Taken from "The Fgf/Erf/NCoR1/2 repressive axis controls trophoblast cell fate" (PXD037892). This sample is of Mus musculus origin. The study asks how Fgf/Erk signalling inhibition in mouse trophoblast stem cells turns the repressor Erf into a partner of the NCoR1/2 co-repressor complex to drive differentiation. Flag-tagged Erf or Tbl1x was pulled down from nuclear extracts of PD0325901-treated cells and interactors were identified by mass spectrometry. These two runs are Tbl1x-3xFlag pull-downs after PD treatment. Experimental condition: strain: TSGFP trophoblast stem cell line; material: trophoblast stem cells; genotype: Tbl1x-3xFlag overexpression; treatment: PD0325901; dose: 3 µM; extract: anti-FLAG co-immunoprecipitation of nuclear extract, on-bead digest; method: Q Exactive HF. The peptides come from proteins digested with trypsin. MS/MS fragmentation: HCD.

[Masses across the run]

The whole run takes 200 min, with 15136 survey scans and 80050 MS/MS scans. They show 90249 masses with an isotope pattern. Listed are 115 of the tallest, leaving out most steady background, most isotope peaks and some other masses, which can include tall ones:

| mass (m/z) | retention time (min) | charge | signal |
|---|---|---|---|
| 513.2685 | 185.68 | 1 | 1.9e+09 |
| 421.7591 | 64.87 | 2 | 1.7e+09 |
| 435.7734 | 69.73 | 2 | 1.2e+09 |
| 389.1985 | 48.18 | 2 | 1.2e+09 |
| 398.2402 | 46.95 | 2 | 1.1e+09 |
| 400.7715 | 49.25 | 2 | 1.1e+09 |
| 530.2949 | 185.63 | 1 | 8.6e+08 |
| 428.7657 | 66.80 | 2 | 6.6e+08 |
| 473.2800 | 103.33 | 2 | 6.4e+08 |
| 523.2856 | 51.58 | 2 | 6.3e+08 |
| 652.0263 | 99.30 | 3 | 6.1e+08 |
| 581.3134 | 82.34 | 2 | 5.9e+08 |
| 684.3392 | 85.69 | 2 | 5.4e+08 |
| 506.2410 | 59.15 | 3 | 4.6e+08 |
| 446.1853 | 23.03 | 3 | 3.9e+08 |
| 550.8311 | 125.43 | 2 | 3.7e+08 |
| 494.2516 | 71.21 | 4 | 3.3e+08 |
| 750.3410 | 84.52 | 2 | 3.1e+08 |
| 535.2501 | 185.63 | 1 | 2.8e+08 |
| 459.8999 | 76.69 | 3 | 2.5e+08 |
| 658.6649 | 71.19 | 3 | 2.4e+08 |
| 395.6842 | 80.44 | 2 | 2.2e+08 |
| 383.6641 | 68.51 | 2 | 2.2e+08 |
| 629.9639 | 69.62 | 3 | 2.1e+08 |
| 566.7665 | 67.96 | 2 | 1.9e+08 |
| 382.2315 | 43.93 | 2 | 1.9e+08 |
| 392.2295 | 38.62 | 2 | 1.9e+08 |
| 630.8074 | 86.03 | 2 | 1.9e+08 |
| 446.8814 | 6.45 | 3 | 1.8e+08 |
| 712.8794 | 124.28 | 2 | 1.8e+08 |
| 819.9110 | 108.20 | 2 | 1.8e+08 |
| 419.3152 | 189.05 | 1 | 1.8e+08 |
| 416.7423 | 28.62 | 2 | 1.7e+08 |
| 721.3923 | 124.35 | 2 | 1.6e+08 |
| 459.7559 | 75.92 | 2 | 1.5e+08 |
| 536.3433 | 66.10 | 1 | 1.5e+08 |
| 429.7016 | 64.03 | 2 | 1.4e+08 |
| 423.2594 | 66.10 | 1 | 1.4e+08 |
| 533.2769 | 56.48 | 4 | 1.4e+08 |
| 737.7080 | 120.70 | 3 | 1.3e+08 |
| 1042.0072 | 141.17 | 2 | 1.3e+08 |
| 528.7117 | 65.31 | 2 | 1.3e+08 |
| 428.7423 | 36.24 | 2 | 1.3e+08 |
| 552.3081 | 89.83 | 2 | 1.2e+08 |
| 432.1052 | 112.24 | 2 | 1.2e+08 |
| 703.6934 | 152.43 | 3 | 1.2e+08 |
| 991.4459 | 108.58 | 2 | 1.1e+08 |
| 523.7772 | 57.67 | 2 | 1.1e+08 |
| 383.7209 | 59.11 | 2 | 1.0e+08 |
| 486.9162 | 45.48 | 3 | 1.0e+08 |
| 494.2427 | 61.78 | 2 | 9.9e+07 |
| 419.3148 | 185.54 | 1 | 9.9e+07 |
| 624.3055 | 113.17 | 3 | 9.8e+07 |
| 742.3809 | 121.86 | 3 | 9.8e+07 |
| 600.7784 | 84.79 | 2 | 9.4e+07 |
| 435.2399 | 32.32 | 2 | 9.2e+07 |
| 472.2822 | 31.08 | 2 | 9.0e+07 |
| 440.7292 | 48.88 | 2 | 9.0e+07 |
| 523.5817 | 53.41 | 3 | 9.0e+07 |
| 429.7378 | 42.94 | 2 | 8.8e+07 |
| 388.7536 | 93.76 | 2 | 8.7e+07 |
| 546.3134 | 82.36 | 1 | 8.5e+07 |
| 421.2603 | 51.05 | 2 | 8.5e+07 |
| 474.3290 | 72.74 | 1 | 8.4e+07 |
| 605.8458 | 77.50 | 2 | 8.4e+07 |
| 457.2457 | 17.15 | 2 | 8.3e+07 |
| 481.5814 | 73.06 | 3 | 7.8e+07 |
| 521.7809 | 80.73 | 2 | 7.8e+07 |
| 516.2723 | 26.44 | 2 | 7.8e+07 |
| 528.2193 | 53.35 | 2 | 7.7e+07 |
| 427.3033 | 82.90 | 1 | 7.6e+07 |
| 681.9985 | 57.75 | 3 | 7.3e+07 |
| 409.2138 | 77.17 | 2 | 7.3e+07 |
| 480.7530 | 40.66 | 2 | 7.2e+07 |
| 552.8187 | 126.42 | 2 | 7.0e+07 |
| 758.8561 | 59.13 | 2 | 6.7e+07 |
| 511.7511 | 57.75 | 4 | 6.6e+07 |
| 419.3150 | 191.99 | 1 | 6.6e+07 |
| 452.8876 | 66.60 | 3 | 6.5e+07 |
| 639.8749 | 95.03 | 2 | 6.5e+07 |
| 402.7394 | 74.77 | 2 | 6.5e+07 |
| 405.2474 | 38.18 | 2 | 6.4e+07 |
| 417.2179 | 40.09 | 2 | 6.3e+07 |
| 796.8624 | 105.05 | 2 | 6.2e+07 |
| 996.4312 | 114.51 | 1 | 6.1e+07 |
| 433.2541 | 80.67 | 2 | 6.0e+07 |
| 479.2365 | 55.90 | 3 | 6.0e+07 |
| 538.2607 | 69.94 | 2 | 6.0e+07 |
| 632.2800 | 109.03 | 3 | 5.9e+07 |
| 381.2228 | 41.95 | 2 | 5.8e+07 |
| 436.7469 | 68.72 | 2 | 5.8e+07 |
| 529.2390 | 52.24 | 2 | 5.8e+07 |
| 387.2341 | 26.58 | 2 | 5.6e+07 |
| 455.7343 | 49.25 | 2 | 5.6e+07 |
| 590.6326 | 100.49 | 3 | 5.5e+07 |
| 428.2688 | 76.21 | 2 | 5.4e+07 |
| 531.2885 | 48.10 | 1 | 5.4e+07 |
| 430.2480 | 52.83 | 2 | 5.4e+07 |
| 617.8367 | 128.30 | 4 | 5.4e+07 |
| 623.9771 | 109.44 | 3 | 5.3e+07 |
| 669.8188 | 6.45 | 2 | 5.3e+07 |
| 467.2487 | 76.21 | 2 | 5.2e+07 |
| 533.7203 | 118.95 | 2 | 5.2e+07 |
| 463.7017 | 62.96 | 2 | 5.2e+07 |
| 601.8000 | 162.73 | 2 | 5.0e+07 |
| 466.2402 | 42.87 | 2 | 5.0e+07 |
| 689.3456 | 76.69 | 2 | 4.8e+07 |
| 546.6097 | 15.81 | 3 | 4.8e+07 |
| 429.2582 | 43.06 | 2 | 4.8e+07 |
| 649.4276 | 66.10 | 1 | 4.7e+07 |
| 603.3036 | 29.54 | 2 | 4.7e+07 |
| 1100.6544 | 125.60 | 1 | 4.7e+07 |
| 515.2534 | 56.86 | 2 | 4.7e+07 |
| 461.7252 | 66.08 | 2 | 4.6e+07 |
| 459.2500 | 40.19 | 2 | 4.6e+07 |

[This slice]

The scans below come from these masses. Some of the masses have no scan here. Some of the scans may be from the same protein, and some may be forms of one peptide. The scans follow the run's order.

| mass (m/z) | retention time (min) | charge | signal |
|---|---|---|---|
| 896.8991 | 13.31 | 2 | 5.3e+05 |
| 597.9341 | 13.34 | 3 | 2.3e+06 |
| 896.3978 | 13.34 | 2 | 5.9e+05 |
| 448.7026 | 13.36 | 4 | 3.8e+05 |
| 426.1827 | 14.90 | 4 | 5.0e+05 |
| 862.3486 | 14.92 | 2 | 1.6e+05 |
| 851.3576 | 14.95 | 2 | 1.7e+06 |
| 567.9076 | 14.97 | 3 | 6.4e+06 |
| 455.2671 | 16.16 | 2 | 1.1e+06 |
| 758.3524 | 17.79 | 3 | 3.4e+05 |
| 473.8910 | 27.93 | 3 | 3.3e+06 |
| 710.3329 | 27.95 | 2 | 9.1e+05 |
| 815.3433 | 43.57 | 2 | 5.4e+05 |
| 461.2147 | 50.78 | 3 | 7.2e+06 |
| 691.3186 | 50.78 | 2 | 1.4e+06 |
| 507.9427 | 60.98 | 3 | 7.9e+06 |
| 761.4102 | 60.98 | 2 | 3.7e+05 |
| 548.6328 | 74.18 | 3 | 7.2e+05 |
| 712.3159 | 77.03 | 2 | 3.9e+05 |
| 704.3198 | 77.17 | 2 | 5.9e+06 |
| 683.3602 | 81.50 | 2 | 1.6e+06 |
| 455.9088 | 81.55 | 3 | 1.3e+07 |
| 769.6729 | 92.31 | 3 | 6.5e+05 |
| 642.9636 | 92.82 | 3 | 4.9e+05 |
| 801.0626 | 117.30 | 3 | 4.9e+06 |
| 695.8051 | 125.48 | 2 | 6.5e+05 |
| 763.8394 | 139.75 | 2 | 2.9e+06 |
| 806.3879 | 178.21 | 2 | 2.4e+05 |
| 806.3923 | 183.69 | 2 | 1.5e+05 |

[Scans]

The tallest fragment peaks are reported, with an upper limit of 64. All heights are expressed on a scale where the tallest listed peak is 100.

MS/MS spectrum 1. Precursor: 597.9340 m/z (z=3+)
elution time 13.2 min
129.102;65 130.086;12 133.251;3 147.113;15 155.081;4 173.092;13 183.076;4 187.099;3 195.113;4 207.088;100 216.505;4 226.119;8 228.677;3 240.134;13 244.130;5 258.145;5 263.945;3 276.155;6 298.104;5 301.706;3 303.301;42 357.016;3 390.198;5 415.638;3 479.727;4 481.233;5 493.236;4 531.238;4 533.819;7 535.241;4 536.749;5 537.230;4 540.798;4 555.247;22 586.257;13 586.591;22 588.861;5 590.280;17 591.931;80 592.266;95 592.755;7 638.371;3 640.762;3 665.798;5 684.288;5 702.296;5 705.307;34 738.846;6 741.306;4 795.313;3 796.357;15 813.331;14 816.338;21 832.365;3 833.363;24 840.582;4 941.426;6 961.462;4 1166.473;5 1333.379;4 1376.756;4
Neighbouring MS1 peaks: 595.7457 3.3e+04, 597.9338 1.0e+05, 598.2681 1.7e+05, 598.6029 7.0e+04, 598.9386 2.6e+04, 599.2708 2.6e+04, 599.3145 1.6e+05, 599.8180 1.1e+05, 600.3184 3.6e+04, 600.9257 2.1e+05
Candidate: EADKEEEKQDAENEK 99%
Ion assignments: 129.102 y1-H2O; 130.086 y1-NH3; 147.113 y1; 173.092 a2; 183.076 b2-H2O; 244.130 int DK; 258.145 y2-H2O; 276.155 y2; 298.104 b3-H2O; 390.198 y3; 481.233 y8++; 531.238 y13+++; 535.241 b9-H2O++; 536.749 y9-H2O++; 555.247 b5-H2O; 590.280 y5; 591.931 prec-H2O+++; 592.266 prec-H2O+++ M+1; 592.755 b10-H2O++; 665.798 y11-H2O++; 684.288 b6-H2O; 702.296 b6; 705.307 y6; 738.846 y12++; 796.357 y13++; 813.331 b7-H2O; 816.338 y7-NH3; 833.363 y7; 941.426 b8-H2O; 961.462 y8

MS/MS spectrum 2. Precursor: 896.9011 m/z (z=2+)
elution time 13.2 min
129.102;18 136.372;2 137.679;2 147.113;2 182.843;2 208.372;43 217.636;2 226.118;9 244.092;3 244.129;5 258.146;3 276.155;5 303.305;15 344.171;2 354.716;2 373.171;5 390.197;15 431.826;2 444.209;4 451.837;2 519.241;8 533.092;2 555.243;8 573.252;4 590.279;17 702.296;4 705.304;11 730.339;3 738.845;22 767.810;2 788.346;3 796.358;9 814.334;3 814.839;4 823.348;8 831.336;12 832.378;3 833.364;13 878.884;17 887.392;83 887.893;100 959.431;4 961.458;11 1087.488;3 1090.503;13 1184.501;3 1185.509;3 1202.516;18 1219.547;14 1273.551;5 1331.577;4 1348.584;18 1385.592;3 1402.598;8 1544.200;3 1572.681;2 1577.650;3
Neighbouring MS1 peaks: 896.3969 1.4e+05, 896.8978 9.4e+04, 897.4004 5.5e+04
Candidate: EADKEEEKQDAENEK selected as M+1 99%
Ion assignments: 129.102 y1-H2O; 147.113 y1; 244.092 int QD; 244.129 int DK; 258.146 y2-H2O; 276.155 y2; 373.171 y3-NH3; 390.197 y3; 444.209 b4; 519.241 y4; 555.243 b5-H2O; 573.252 b5; 590.279 y5; 702.296 b6; 705.304 y6; 730.339 y12-NH3++; 738.845 y12++; 796.358 y13++; 814.334 b14-H2O++; 814.839 b14-NH3++; 823.348 b14++; 831.336 b7; 833.364 y7; 887.392 prec-H2O++; 887.893 prec-NH3++; 959.431 b8; 961.458 y8; 1087.488 b9; 1090.503 y9; 1184.501 b10-H2O; 1185.509 b10-H2O M+1; 1202.516 b10; 1219.547 y10; 1273.551 b11; 1348.584 y11; 1402.598 b12

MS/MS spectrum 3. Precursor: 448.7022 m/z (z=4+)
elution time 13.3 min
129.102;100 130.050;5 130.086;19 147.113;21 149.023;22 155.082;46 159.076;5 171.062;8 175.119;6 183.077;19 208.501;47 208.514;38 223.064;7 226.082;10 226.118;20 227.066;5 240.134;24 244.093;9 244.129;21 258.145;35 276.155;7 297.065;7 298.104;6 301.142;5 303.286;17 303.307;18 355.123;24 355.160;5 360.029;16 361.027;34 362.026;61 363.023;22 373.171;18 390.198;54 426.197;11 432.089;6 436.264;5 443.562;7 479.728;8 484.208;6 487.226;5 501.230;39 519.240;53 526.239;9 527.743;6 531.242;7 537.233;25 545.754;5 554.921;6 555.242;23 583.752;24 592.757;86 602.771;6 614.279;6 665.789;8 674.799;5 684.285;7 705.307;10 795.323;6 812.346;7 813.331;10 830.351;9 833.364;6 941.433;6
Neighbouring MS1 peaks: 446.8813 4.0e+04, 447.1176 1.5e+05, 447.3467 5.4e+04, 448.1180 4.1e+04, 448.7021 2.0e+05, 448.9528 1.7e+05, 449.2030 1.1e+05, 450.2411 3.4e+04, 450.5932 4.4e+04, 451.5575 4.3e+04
The same neutral mass as scan 1, in a different charge state and at about the same time. Recurring here: that scan's y1, y2, y3, y6, y7 and y13+++.
Candidate: EADKEEEKQDAENEK 99%
Ion assignments: 129.102 y1-H2O; 130.086 y1-NH3; 147.113 y1; 183.077 b2-H2O; 244.093 int QD; 244.129 int DK; 258.145 y2-H2O; 276.155 y2; 298.104 b3-H2O; 373.171 y3-NH3; 390.198 y3; 426.197 b4-H2O; 501.230 y4-H2O; 519.240 y4; 531.242 y13+++; 545.754 y9++; 554.921 y14+++; 555.242 b5-H2O; 592.757 b10-H2O++; 665.789 y11-H2O++; 674.799 y11++; 684.285 b6-H2O; 705.307 y6; 813.331 b7-H2O; 833.364 y7

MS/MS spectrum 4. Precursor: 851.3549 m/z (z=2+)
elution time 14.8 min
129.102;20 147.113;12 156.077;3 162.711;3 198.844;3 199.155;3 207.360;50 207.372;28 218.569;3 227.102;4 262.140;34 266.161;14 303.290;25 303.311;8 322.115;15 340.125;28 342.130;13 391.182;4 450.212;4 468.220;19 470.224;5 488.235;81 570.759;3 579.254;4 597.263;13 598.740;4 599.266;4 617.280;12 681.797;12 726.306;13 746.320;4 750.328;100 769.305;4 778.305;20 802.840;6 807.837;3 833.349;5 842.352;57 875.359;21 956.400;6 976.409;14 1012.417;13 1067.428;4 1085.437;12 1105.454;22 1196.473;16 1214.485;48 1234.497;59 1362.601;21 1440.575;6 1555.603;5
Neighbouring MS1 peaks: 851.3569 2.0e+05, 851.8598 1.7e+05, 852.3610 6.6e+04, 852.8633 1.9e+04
Candidate: SDHKEETEEEPEDK 99%
Ion assignments: 129.102 y1-H2O; 147.113 y1; 227.102 int EP; 262.140 y2; 266.161 int HK; 322.115 b3-H2O; 340.125 b3; 342.130 int PED; 391.182 y3; 450.212 b4-H2O; 468.220 b4; 470.224 y4-H2O; 488.235 y4; 579.254 b5-H2O; 597.263 b5; 598.740 b10-H2O++; 599.266 y5-H2O; 617.280 y5; 681.797 y11++; 726.306 b6; 746.320 y6; 750.328 y12++; 769.305 b13-H2O++; 778.305 b13++; 807.837 y13++; 842.352 prec-H2O++; 875.359 y7; 956.400 b8; 976.409 y8; 1067.428 b9-H2O; 1085.437 b9; 1105.454 y9; 1196.473 b10-H2O; 1214.485 b10; 1234.497 y10; 1362.601 y11; 1440.575 b12; 1555.603 b13

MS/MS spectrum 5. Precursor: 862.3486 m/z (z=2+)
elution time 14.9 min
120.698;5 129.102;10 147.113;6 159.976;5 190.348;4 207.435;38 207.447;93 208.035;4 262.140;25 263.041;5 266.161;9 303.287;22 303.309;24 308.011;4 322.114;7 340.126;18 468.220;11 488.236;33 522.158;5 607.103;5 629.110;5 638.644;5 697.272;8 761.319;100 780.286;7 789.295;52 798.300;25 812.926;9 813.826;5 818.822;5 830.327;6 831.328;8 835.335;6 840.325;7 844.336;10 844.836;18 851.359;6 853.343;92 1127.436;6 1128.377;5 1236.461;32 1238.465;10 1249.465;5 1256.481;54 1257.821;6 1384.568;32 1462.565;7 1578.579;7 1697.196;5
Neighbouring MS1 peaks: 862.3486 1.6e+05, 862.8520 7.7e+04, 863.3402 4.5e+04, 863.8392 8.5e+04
Against scan 4, this peptide measures about 21.99 Da heavier. Recurring here: scan 4's b3, b4, y1, y2 and y4. Moved by the same mass, divided by the ion's charge: scan 4's b10 to 1236.461, b12 to 1462.565, b13++ to 789.295, y9 to 1127.436, y10 to 1256.481.
Candidate: SDHKEETEEEPEDK + a sodium ion in place of a proton (+21.982 Da) (site open) 90%
Ion assignments: 129.102 y1-H2O; 147.113 y1; 262.140 y2; 266.161 int HK; 322.114 b3-H2O; 340.126 b3; 468.220 b4; 488.236 y4; 761.319 y12++; 780.286 b13-H2O++; 789.295 b13++; 831.328 b7-H2O; 853.343 prec-H2O++; 1127.436 y9; 1236.461 b10; 1238.465 y10-H2O; 1256.481 y10; 1384.568 y11; 1462.565 b12

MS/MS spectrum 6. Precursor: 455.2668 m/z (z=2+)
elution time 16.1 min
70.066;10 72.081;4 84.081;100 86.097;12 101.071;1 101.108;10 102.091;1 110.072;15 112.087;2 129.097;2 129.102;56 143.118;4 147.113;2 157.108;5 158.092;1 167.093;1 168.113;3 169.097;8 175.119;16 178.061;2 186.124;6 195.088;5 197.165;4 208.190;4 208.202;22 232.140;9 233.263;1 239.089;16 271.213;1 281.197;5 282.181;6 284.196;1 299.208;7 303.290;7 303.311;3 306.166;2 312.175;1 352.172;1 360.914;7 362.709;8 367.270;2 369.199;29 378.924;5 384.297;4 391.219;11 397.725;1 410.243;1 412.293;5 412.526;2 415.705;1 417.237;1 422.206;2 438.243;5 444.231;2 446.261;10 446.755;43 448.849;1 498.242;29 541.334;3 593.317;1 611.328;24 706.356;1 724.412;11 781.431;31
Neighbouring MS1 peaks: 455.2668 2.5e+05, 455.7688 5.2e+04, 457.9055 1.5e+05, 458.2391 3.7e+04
Candidate: KGLLEHGR 99%
Ion assignments: 84.081 Imm-K-NH3; 86.097 Imm-L/I; 101.108 a1; 110.072 Imm-H; 112.087 Imm-R-NH3; 157.108 y1-H2O; 158.092 y1-NH3; 167.093 int HG-CO; 168.113 b2-H2O; 169.097 b2-NH3; 175.119 y1; 186.124 b2; 195.088 int HG; 232.140 y2; 271.213 a3; 281.197 b3-H2O; 282.181 b3-NH3; 284.196 int GLL; 299.208 b3; 306.166 y5++; 352.172 y3-NH3; 362.709 y6++; 369.199 y3; 384.297 a4; 391.219 y7++; 412.293 b4; 446.261 prec-H2O++; 446.755 prec-NH3++; 498.242 y4; 541.334 b5; 593.317 y5-H2O; 611.328 y5; 724.412 y6; 781.431 y7

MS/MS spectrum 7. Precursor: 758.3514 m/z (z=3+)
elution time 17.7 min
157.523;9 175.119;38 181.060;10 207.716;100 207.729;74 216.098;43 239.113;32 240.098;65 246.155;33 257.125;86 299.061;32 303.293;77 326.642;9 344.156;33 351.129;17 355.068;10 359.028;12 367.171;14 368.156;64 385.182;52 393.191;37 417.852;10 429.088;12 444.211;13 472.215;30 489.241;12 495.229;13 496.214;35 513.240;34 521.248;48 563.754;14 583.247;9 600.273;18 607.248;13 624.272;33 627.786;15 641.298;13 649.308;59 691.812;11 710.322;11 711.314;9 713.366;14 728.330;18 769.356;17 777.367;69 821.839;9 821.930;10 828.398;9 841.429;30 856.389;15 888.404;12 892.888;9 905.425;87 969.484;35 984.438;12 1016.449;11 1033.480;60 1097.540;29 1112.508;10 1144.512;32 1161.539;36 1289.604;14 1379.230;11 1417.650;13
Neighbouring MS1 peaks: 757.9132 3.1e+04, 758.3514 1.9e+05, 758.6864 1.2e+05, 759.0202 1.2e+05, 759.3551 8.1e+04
Candidate: SQQQQQQQQQQQQQQM[Oxidation]AR 99%
Ion assignments: 175.119 y1; 216.098 b2; 246.155 y2; 257.125 int QQ; 344.156 b3; 385.182 int QQQ; 393.191 y3; 472.215 b4; 513.240 int QQQQ; 521.248 y4; 583.247 b5-NH3; 600.273 b5; 649.308 y5; 710.322 b6-H2O; 713.366 y6-CH4SO; 728.330 b6; 777.367 y6; 828.398 a7; 841.429 y7-CH4SO; 856.389 b7; 888.404 y7-NH3; 905.425 y7; 969.484 y8-CH4SO; 1016.449 y8-NH3; 1033.480 y8; 1097.540 y9-CH4SO; 1112.508 b9; 1144.512 y9-NH3; 1161.539 y9; 1289.604 y10; 1417.650 y11

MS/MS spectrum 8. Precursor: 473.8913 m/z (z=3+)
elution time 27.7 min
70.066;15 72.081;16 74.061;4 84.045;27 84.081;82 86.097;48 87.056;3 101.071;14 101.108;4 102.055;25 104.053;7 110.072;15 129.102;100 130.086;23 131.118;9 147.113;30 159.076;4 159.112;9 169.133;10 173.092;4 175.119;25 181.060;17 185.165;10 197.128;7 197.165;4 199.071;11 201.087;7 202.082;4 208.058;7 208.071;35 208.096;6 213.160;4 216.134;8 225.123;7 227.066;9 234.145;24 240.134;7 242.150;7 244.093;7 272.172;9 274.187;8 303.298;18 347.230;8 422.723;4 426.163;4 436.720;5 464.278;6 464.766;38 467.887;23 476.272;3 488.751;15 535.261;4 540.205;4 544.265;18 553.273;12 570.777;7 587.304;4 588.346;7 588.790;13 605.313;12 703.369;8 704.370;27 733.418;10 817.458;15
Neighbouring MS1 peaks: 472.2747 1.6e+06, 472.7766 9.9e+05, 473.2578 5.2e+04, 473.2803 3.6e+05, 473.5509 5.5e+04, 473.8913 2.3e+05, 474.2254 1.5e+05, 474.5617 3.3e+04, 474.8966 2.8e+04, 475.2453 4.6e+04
Candidate: QDAENEKEELSK 99%
Ion assignments: 74.061 y1++; 84.045 Imm-E-H2O; 84.081 Imm-K-NH3; 86.097 Imm-L/I; 87.056 Imm-N; 101.071 a1; 101.108 Imm-K; 102.055 Imm-E; 129.102 y1-H2O; 130.086 y1-NH3; 147.113 y1; 216.134 y2-H2O; 227.066 b2-NH3; 234.145 y2; 244.093 b2; 347.230 y3; 422.723 y7-H2O++; 426.163 b4-H2O; 467.887 prec-H2O+++; 476.272 y4; 488.751 y8++; 540.205 b5-H2O; 544.265 y9-H2O++; 553.273 y9++; 587.304 y5-H2O; 588.790 y10++; 605.313 y5

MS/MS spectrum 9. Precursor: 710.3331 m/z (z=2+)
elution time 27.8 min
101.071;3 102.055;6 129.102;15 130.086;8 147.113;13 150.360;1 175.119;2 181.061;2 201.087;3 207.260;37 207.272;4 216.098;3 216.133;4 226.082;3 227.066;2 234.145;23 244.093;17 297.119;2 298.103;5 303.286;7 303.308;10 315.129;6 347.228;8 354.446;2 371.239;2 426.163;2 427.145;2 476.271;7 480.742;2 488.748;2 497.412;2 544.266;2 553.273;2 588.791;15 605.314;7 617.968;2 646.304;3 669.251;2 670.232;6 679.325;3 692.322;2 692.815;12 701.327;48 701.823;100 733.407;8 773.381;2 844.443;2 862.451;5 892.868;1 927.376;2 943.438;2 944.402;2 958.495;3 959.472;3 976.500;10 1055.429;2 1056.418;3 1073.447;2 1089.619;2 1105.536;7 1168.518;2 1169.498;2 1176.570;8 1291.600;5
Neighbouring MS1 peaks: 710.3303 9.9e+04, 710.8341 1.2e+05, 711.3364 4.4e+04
The same neutral mass as scan 8, at another charge and at about the same time. Recurring here: scan 8's y1, y2, y3, y4, y5, y8++, y9++ and y10++.
Candidate: QDAENEKEELSK 99%
Ion assignments: 101.071 a1; 102.055 Imm-E; 129.102 y1-H2O; 130.086 y1-NH3; 147.113 y1; 201.087 int AE; 216.098 a2; 216.133 y2-H2O; 226.082 b2-H2O; 227.066 b2-NH3; 234.145 y2; 244.093 b2; 297.119 b3-H2O; 298.103 b3-NH3; 315.129 b3; 347.228 y3; 426.163 b4-H2O; 427.145 b4-NH3; 476.271 y4; 488.748 y8++; 544.266 y9-H2O++; 553.273 y9++; 588.791 y10++; 605.314 y5; 646.304 y11++; 669.251 b6-H2O; 670.232 b6-NH3; 701.327 prec-H2O++; 701.823 prec-NH3++; 733.407 y6; 844.443 y7-H2O; 862.451 y7; 927.376 b8-NH3; 944.402 b8; 959.472 y8-NH3; 976.500 y8; 1055.429 b9-H2O; 1056.418 b9-NH3; 1105.536 y9; 1168.518 b10-H2O; 1169.498 b10-NH3; 1176.570 y10; 1291.600 y11

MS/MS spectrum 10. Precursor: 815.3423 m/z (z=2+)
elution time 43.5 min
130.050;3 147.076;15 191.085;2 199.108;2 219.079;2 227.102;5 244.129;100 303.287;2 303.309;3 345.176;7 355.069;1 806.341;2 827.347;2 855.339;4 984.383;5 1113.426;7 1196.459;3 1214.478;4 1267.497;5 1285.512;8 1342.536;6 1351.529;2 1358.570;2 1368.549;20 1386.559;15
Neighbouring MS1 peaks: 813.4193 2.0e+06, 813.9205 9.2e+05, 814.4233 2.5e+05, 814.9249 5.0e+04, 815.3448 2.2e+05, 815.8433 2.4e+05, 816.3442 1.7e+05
Candidate: SMANEANHEETATPQ 99%
Ion assignments: 130.050 y1-NH3; 147.076 y1; 191.085 a2; 199.108 int TP; 219.079 b2; 227.102 y2-NH3; 244.129 y2; 345.176 y3; 806.341 prec-H2O++; 827.347 a8; 855.339 b8; 984.383 b9; 1113.426 b10; 1196.459 b11-H2O; 1214.478 b11; 1267.497 b12-H2O; 1285.512 b12; 1358.570 a13; 1368.549 b13-H2O; 1386.559 b13

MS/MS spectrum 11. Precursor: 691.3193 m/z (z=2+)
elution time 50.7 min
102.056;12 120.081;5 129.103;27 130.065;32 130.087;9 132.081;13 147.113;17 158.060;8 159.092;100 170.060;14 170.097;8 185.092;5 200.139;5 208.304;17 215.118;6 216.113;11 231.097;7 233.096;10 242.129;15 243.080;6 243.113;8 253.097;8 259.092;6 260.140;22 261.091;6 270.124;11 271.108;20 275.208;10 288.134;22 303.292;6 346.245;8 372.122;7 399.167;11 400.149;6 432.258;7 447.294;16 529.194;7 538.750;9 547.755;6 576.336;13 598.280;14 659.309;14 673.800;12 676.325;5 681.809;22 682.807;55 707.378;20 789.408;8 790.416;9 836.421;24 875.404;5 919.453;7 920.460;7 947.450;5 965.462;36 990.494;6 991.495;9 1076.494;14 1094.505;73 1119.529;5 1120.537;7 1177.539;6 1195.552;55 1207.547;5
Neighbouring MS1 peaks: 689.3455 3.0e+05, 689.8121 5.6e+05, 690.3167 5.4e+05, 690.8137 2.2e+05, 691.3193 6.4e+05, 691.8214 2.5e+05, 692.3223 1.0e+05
Candidate: WTEEEMETAKK 99%
Ion assignments: 102.056 Imm-E; 129.103 y1-H2O; 130.087 y1-NH3; 147.113 y1; 159.092 Imm-W; 200.139 int AK; 231.097 int TE; 233.096 int EM-CO; 243.080 int EM-H2O; 259.092 int EE; 260.140 a2; 261.091 int EM; 270.124 b2-H2O; 275.208 y2; 288.134 b2; 346.245 y3; 399.167 b3-H2O; 447.294 y4; 538.750 y9-H2O++; 547.755 y9++; 576.336 y5; 598.280 y10++; 682.807 prec-NH3++; 707.378 y6; 836.421 y7; 947.450 y8-H2O; 965.462 y8; 1076.494 y9-H2O; 1094.505 y9; 1177.539 y10-H2O; 1195.552 y10

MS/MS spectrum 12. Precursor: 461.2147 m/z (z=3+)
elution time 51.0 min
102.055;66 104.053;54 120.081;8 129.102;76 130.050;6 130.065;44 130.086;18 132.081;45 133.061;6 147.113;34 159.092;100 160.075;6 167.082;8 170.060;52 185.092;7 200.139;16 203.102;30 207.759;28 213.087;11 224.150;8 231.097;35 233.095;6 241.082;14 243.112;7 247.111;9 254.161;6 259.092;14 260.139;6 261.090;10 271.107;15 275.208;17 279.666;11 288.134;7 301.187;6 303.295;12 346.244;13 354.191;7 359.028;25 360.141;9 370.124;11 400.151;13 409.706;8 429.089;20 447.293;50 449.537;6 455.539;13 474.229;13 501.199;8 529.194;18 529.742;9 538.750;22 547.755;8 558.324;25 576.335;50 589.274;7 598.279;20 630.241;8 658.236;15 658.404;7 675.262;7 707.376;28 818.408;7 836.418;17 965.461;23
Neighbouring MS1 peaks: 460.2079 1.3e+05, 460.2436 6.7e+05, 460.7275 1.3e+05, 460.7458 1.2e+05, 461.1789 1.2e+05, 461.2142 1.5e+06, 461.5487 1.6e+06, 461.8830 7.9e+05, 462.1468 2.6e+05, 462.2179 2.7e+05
Same neutral mass as scan 11, at another charge and at about the same time. Shared peaks include scan 11's y3, y4, y5, y6, y7, y8, y9++ and y10++.
Candidate: WTEEEMETAKK 99%
Ion assignments: 102.055 Imm-E; 104.053 Imm-M; 129.102 y1-H2O; 130.086 y1-NH3; 147.113 y1; 159.092 Imm-W; 200.139 int AK; 203.102 int TE-CO; 213.087 int TE-H2O; 224.150 y4++; 231.097 int TE; 233.095 int EM-CO; 241.082 int EE-H2O; 259.092 int EE; 260.139 a2; 261.090 int EM; 275.208 y2; 279.666 y5-H2O++; 288.134 b2; 301.187 int TAK; 346.244 y3; 354.191 y6++; 360.141 int TEE; 409.706 y7-H2O++; 447.293 y4; 455.539 prec-NH3+++; 474.229 y8-H2O++; 538.750 y9-H2O++; 547.755 y9++; 558.324 y5-H2O; 576.335 y5; 589.274 y10-H2O++; 598.279 y10++; 675.262 b5; 707.376 y6; 818.408 y7-H2O; 836.418 y7; 965.461 y8

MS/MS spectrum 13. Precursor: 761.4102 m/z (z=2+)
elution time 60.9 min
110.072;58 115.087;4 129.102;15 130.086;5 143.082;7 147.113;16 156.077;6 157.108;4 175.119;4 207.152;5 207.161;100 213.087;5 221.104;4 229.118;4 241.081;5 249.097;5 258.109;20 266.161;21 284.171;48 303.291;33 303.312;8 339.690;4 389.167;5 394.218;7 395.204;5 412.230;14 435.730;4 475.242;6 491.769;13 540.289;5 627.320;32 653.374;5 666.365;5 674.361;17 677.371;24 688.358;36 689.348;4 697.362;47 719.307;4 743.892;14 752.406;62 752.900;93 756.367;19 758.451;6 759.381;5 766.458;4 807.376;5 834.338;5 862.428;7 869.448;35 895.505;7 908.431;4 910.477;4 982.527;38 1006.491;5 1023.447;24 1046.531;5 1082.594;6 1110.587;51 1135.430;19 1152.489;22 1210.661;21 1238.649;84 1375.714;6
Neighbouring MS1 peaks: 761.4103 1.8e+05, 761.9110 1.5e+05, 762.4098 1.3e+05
Candidate: RQNLDEILQQHK 99%
Ion assignments: 110.072 Imm-H; 129.102 y1-H2O; 130.086 y1-NH3; 147.113 y1; 229.118 int LD; 266.161 y2-H2O; 284.171 y2; 394.218 y3-H2O; 395.204 y3-NH3; 412.230 y3; 491.769 b8++; 540.289 y4; 627.320 b5; 653.374 y5; 674.361 y11-H2O++; 688.358 b11++; 752.406 prec-H2O++; 752.900 prec-NH3++; 756.367 b6; 766.458 y6; 869.448 b7; 895.505 y7; 982.527 b8; 1082.594 a9; 1110.587 b9; 1210.661 a10; 1238.649 b10; 1375.714 b11

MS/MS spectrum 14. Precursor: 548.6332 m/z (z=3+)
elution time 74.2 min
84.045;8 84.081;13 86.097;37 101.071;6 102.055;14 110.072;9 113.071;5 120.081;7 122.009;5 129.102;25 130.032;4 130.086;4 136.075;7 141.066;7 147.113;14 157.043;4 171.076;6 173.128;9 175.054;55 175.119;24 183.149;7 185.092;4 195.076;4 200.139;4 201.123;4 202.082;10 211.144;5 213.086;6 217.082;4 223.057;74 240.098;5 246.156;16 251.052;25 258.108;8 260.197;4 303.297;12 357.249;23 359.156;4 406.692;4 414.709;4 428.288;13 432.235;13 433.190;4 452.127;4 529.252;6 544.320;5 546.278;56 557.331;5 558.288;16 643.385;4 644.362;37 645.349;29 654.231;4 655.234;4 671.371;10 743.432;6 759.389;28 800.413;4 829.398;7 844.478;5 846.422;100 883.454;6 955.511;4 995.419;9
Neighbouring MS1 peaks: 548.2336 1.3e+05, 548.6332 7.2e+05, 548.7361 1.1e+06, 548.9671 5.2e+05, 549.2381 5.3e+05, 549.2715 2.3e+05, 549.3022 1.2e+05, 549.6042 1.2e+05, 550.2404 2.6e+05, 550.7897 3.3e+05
Candidate: AKGTEAIETVSEAPLK 99%
Ion assignments: 84.045 Imm-E-H2O; 84.081 Imm-K-NH3; 86.097 Imm-L/I; 102.055 Imm-E; 120.081 b3-H2O++; 129.102 y1-H2O; 130.086 y1-NH3; 147.113 y1; 200.139 b2; 260.197 y2; 357.249 y3; 359.156 int GTEA; 428.288 y4; 557.331 y5; 558.288 b6; 644.362 y6; 671.371 b7; 743.432 y7; 800.413 b8; 844.478 y8; 883.454 b9-H2O; 955.511 y9-H2O
Likely interfering peptide: TC[Methylthio]SNVNWAR (2+, m/z 548.74): 175.119 y1; 246.156 y2; 251.052 b2; 432.235 y3; 452.127 b4; 546.278 y4; 645.349 y5; 759.389 y6; 846.422 y7; 995.419 y8

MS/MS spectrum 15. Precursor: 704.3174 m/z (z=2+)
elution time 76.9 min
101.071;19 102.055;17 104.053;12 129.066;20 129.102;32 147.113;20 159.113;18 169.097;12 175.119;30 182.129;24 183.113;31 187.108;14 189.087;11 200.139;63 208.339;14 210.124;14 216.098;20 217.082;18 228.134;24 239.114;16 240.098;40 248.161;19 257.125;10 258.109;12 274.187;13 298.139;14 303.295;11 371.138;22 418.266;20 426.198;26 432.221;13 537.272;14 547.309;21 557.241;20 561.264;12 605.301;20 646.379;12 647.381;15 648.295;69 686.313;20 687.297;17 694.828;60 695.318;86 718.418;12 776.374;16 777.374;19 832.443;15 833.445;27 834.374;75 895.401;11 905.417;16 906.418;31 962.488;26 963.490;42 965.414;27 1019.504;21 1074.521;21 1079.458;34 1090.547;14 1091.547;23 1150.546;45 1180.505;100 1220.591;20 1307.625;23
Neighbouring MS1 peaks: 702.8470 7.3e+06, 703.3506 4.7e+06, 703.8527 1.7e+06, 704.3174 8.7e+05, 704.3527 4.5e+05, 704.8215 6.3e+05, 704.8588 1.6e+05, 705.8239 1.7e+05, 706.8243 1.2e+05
Candidate: QVTNMWSEQER 99%
Ion assignments: 101.071 a1; 102.055 Imm-E; 104.053 Imm-M; 175.119 y1; 200.139 a2; 210.124 b2-H2O; 228.134 b2; 426.198 b4-NH3; 432.221 y3; 557.241 b5-NH3; 561.264 y4; 648.295 y5; 695.318 prec-H2O++; 834.374 y6; 965.414 y7; 1079.458 y8; 1180.505 y9

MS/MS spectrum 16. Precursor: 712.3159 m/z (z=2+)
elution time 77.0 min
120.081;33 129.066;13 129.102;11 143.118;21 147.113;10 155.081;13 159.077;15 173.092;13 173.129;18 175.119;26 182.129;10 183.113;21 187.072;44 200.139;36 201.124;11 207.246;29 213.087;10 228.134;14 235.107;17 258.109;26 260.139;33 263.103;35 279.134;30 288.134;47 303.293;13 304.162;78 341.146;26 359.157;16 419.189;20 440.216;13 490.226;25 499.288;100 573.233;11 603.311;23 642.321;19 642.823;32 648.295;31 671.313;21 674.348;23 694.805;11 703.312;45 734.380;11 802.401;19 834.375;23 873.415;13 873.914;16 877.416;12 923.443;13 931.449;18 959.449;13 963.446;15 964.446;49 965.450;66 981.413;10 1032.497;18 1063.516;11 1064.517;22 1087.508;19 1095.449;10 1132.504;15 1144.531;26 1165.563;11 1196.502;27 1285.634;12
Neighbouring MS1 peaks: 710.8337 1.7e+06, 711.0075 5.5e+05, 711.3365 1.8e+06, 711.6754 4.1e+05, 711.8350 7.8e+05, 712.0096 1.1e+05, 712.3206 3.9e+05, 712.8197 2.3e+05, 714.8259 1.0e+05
Against scan 15, the neutral mass is about 16.00 Da heavier. Shared peaks include that scan's b2, y1, y5 and y6. Moved by the same mass: scan 15's y7 to 981.413, y8 to 1095.449, y9 to 1196.502.
Candidate: QVTNM[Oxidation]WSEQER 99%
Ion assignments: 175.119 y1; 200.139 a2; 228.134 b2; 304.162 y2; 573.233 b5-NH3; 648.295 y5; 703.312 prec-H2O++; 834.375 y6; 981.413 y7; 1095.449 y8; 1132.504 y9-CH4SO; 1196.502 y9
Likely interfering peptide: GEATVSFDDPPSAK (2+, m/z 710.83): 147.113 y1; 187.072 b2; 258.109 b3; 359.157 b4; 499.288 y5; 963.446 y9

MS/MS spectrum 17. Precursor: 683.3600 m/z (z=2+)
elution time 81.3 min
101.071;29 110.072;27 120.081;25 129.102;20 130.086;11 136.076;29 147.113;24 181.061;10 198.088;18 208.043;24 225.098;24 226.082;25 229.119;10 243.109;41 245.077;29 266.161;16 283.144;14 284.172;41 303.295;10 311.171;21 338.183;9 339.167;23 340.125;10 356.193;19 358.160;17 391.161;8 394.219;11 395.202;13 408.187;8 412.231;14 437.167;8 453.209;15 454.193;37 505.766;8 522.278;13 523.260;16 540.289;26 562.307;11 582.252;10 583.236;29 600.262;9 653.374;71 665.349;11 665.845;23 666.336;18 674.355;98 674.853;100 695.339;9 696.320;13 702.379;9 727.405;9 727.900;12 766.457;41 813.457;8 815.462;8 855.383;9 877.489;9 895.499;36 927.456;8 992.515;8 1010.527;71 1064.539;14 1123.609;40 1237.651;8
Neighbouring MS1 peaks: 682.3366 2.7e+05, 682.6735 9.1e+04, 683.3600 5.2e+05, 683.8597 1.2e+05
Relative to scan 13, this peptide measures about 156.10 Da lighter. Recurring here: that scan's y1, y2, y3, y4, y5, y6 and y7. Shifted by that mass: that scan's b6 to 600.262 (b5 here).
Candidate: QNLDEILQQHK 99%
Ion assignments: 101.071 a1; 110.072 Imm-H; 129.102 y1-H2O; 130.086 y1-NH3; 147.113 y1; 225.098 b2-H2O; 226.082 b2-NH3; 229.119 int LD; 243.109 b2; 245.077 int DE; 266.161 y2-H2O; 284.172 y2; 338.183 b3-H2O; 339.167 b3-NH3; 356.193 b3; 358.160 int LDE; 394.219 y3-H2O; 395.202 y3-NH3; 412.231 y3; 453.209 b4-H2O; 454.193 b4-NH3; 505.766 y8++; 522.278 y4-H2O; 523.260 y4-NH3; 540.289 y4; 562.307 y9++; 582.252 b5-H2O; 583.236 b5-NH3; 600.262 b5; 653.374 y5; 674.355 prec-H2O++; 674.853 prec-NH3++; 695.339 b6-H2O; 696.320 b6-NH3; 766.457 y6; 877.489 y7-H2O; 895.499 y7; 992.515 y8-H2O; 1010.527 y8; 1064.539 b9-H2O; 1123.609 y9; 1237.651 y10

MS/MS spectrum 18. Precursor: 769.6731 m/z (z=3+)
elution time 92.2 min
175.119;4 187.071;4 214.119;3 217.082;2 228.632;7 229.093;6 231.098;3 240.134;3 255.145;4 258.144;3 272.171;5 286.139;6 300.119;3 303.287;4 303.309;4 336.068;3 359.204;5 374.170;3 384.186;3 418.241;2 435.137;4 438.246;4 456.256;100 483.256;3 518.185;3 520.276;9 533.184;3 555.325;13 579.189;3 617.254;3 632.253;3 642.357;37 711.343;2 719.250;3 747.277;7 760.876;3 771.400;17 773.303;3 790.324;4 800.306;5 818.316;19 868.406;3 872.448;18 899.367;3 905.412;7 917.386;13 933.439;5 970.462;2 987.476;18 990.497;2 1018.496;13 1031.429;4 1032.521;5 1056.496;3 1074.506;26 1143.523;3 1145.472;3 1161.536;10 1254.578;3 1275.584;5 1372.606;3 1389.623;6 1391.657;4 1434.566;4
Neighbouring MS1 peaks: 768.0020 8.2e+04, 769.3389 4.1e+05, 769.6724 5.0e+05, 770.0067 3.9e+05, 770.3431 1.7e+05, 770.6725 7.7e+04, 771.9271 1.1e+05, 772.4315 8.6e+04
Candidate: VGEC[Methylthio]SGPAAVNNSSDTESVPSPR selected as M+1 99%
Ion assignments: 175.119 y1; 187.071 int GE; 214.119 int VN; 217.082 int DT; 228.632 y4++; 229.093 int NN; 231.098 int TE; 240.134 int PAA; 255.145 y2-NH3; 258.144 a3; 272.171 y2; 286.139 b3; 336.068 int GEC[Methylthio]; 359.204 y3; 435.137 b4; 438.246 y4-H2O; 456.256 y4; 555.325 y5; 579.189 b6; 642.357 y6; 747.277 b8; 771.400 y7; 790.324 a9; 800.306 b9-H2O; 818.316 b9; 872.448 y8; 899.367 b10-H2O; 917.386 b10; 987.476 y9; 1031.429 b11; 1056.496 y10-H2O; 1074.506 y10; 1143.523 y11-H2O; 1145.472 b12; 1161.536 y11; 1275.584 y12; 1372.606 y13-NH3; 1389.623 y13; 1434.566 b15

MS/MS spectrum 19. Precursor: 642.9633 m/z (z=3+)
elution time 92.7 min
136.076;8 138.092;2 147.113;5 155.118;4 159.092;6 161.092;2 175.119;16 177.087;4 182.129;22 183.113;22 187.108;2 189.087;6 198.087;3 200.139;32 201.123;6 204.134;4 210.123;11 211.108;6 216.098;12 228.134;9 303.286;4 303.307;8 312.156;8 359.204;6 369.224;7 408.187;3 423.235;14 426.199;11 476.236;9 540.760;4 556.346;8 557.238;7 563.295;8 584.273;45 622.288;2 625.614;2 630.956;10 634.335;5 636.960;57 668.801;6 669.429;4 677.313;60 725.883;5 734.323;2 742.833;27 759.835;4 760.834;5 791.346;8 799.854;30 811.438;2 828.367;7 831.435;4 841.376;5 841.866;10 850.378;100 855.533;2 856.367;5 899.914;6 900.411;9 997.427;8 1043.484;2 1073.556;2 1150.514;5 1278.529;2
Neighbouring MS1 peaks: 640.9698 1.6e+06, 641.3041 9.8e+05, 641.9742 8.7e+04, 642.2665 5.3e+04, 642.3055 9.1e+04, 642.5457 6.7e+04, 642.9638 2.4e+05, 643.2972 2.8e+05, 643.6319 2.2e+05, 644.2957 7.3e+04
Candidate: QVTNMWSEQERDTFR 99%
Ion assignments: 159.092 Imm-W; 175.119 y1; 183.113 int VT-H2O; 198.087 int TN-H2O; 200.139 a2; 201.123 int VT; 210.123 b2-H2O; 211.108 b2-NH3; 216.098 int TN; 228.134 b2; 312.156 b3-NH3; 423.235 y3; 426.199 b4-NH3; 476.236 y7++; 540.760 y8++; 557.238 b5-NH3; 584.273 y9++; 636.960 prec-H2O+++; 668.801 y10-NH3++; 677.313 y10++; 734.323 y11-NH3++; 742.833 y11++; 791.346 y12-NH3++; 799.854 y12++; 841.376 y13-H2O++; 841.866 y13-NH3++; 850.378 y13++; 899.914 y14++; 900.411 y14++ M+1; 1150.514 y9-NH3

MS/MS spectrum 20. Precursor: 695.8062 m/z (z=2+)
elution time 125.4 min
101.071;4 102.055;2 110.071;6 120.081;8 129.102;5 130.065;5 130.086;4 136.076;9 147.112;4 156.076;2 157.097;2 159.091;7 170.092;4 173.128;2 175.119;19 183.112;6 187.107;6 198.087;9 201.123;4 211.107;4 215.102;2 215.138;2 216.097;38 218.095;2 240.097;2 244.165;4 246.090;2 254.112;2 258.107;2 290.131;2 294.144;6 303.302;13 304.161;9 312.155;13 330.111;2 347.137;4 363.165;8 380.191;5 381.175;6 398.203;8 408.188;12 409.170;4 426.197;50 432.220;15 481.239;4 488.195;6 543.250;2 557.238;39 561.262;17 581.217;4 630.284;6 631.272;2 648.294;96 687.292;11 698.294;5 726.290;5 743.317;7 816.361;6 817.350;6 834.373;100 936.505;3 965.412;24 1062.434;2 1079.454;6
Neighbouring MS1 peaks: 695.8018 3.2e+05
Relative to scan 15, the neutral mass is about 17.02 Da lighter. Shared peaks include scan 15's y1, y3, y4, y5, y6, y7 and y8. Moved by the same mass: scan 15's b2 to 211.107.
Candidate: [Gln->pyro-Glu]-QVTNMWSEQER 99%
Ion assignments: 101.071 Imm-Q; 102.055 Imm-E; 159.091 Imm-W; 173.128 int VT-CO; 175.119 y1; 183.112 a2; 198.087 int TN-H2O; 201.123 int VT; 211.107 b2; 216.097 int TN; 218.095 int NM-CO; 240.097 int EQ-H2O; 246.090 int NM; 258.107 int EQ; 294.144 b3-H2O; 304.161 y2; 312.155 b3; 347.137 int TNM; 398.203 a4; 408.188 b4-H2O; 409.170 b4-NH3; 426.197 b4; 432.220 y3; 543.250 y4-H2O; 557.238 b5; 561.262 y4; 630.284 y5-H2O; 631.272 y5-NH3; 648.294 y5; 687.292 prec-NH3++; 726.290 b6-NH3; 743.317 b6; 816.361 y6-H2O; 817.350 y6-NH3; 834.373 y6; 965.412 y7; 1062.434 y8-NH3; 1079.454 y8

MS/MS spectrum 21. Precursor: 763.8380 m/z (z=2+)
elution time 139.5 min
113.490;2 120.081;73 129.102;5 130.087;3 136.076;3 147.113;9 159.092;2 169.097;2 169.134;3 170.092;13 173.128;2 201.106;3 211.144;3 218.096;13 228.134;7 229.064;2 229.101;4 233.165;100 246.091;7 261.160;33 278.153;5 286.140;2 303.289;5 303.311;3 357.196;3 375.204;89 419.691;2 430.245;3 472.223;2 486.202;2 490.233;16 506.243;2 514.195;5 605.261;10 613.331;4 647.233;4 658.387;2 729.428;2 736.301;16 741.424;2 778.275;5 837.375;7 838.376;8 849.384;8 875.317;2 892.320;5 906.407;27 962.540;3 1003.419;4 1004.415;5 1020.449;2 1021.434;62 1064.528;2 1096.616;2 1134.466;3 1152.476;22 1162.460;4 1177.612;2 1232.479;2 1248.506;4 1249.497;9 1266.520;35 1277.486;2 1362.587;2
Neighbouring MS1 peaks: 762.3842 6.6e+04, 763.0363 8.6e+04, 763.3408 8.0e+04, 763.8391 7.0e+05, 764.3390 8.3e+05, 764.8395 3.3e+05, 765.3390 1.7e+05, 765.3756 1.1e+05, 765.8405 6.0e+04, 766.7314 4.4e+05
Candidate: FINMN[Deamidated]GLMDDPMK 99%
Ion assignments: 120.081 Imm-F; 129.102 y1-H2O; 130.087 y1-NH3; 147.113 y1; 201.106 int PM-CO; 218.096 int NM-CO; 228.134 int IN; 229.101 int PM; 233.165 a2; 246.091 int NM; 261.160 b2; 278.153 y2; 286.140 int N[Deamidated]GL; 357.196 b3-H2O; 375.204 b3; 472.223 y4-H2O; 490.233 y4; 506.243 b4; 605.261 y5; 736.301 y6; 849.384 y7; 906.407 y8; 1003.419 y9-H2O; 1004.415 y9-NH3; 1021.434 y9; 1134.466 b10-H2O; 1152.476 b10; 1248.506 y11-H2O; 1249.497 y11-NH3; 1266.520 y11

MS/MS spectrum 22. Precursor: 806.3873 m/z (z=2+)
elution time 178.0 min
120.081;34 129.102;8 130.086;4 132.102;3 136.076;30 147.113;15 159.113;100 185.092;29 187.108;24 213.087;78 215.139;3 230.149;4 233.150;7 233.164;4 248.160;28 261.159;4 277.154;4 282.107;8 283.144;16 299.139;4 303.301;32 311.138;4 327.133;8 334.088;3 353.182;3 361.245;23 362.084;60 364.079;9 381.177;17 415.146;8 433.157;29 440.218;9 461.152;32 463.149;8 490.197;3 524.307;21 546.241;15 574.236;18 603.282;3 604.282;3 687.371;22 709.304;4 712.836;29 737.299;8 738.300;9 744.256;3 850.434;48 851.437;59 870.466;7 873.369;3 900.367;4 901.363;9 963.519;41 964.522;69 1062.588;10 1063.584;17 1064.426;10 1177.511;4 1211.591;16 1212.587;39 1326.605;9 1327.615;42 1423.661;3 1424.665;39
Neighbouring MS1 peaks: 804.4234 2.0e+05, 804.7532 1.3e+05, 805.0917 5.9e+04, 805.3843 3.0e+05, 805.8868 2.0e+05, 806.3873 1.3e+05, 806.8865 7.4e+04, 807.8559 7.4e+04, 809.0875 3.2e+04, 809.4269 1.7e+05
Candidate: TVAEC[Methylthio]VLYYYLTK 90%
Ion assignments: 129.102 y1-H2O; 130.086 y1-NH3; 136.076 Imm-Y; 147.113 y1; 230.149 y2-H2O; 248.160 y2; 361.245 y3; 440.218 int LYY; 490.197 int YYY; 524.307 y4; 603.282 int LYYY; 687.371 y5; 850.434 y6; 963.519 y7; 1062.588 y8; 1211.591 y9

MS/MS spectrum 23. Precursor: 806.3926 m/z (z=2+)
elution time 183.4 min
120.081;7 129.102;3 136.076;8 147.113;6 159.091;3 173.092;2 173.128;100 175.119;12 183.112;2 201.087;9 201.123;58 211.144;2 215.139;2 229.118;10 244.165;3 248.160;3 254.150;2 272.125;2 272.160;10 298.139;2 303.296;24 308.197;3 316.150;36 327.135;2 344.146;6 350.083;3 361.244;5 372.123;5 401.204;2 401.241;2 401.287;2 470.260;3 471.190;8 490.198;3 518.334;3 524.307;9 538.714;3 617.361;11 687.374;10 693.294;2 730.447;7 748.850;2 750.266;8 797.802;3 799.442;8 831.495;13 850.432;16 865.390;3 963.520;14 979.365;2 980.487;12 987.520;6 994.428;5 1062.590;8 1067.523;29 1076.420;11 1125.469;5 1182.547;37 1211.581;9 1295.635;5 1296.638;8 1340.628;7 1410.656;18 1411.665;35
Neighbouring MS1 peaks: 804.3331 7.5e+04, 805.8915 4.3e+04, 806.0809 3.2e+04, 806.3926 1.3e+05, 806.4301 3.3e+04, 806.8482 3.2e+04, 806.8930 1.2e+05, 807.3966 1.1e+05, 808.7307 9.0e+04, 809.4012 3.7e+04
Same precursor as scan 22, but 5 min later. Shared peaks include that scan's y2, y3, y4, y5, y6, y7, y8 and y9.
Candidate: TVAEC[Methylthio]VLYYYLTK 99%
Ion assignments: 129.102 y1-H2O; 136.076 Imm-Y; 147.113 y1; 173.092 int AE-CO; 173.128 a2; 183.112 b2-H2O; 201.087 int AE; 201.123 b2; 215.139 int LT; 244.165 a3; 248.160 y2; 254.150 b3-H2O; 272.160 b3; 327.135 int YY; 350.083 int AEC[Methylthio]; 361.244 y3; 401.204 b4; 490.198 int YYY; 524.307 y4; 687.374 y5; 850.432 y6; 963.520 y7; 1062.590 y8; 1211.581 y9; 1340.628 y10; 1411.665 y11

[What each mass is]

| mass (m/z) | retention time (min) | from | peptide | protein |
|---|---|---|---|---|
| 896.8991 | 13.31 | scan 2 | EADKEEEKQDAENEK selected as M+1 | Ncor2 |
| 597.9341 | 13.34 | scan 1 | EADKEEEKQDAENEK | Ncor2 |
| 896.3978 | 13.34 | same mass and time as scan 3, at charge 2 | EADKEEEKQDAENEK | Ncor2 |
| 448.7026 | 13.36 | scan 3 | EADKEEEKQDAENEK | Ncor2 |
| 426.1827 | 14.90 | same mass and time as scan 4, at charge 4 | SDHKEETEEEPEDK | Ncor2 |
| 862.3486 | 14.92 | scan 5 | SDHKEETEEEPEDK and a sodium ion in place of a proton (+21.982 Da), position not fixed by the fragments | Ncor2 |
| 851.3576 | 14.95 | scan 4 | SDHKEETEEEPEDK | Ncor2 |
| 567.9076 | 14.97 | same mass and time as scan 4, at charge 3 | SDHKEETEEEPEDK | Ncor2 |
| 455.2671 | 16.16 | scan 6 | KGLLEHGR | Ncor2 |
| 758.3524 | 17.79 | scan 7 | SQQQQQQQQQQQQQQM[Oxidation]AR | Ncor2 |
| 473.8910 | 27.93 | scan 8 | QDAENEKEELSK | Ncor2 |
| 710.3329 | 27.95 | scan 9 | QDAENEKEELSK | Ncor2 |
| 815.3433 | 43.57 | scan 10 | SMANEANHEETATPQ | Ncor2 |
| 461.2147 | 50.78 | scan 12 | WTEEEMETAKK | Ncor2 |
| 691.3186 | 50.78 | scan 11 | WTEEEMETAKK | Ncor2 |
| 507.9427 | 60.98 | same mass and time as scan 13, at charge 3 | RQNLDEILQQHK | Ncor2 |
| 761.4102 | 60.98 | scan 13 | RQNLDEILQQHK | Ncor2 |
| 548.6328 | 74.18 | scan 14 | AKGTEAIETVSEAPLK | Ncor2 |
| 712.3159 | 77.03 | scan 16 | QVTNM[Oxidation]WSEQER | Ncor2 |
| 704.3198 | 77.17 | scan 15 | QVTNMWSEQER | Ncor2 |
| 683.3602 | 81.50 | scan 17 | QNLDEILQQHK | Ncor2 |
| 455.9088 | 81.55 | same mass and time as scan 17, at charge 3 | QNLDEILQQHK | Ncor2 |
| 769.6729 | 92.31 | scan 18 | VGEC[Methylthio]SGPAAVNNSSDTESVPSPR selected as M+1 | Ncor2 |
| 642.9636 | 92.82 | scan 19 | QVTNMWSEQERDTFR | Ncor2 |
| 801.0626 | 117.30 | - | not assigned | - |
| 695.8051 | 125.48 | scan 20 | [Gln->pyro-Glu]-QVTNMWSEQER | Ncor2 |
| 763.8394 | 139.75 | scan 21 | FINMN[Deamidated]GLMDDPMK | Ncor2 |
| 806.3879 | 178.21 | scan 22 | TVAEC[Methylthio]VLYYYLTK | Ncor2 |
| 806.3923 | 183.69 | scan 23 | TVAEC[Methylthio]VLYYYLTK | Ncor2 |

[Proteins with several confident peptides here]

- Scans 1, 2, 3, 4, 5, 6, 7, 8, 9, 10, 11, 12, 13, 14, 15, 16, 17, 18, 19, 20, 21, 22 and 23: 15 peptides of Nuclear receptor corepressor 2 (Ncor2, Q9WU42). These scans cover residues 409-421, 427-441, 462-474, 493-510, 524-543, 581-595, 611-628, 655-666, 730-752 and 863-892 of its 2472 residues.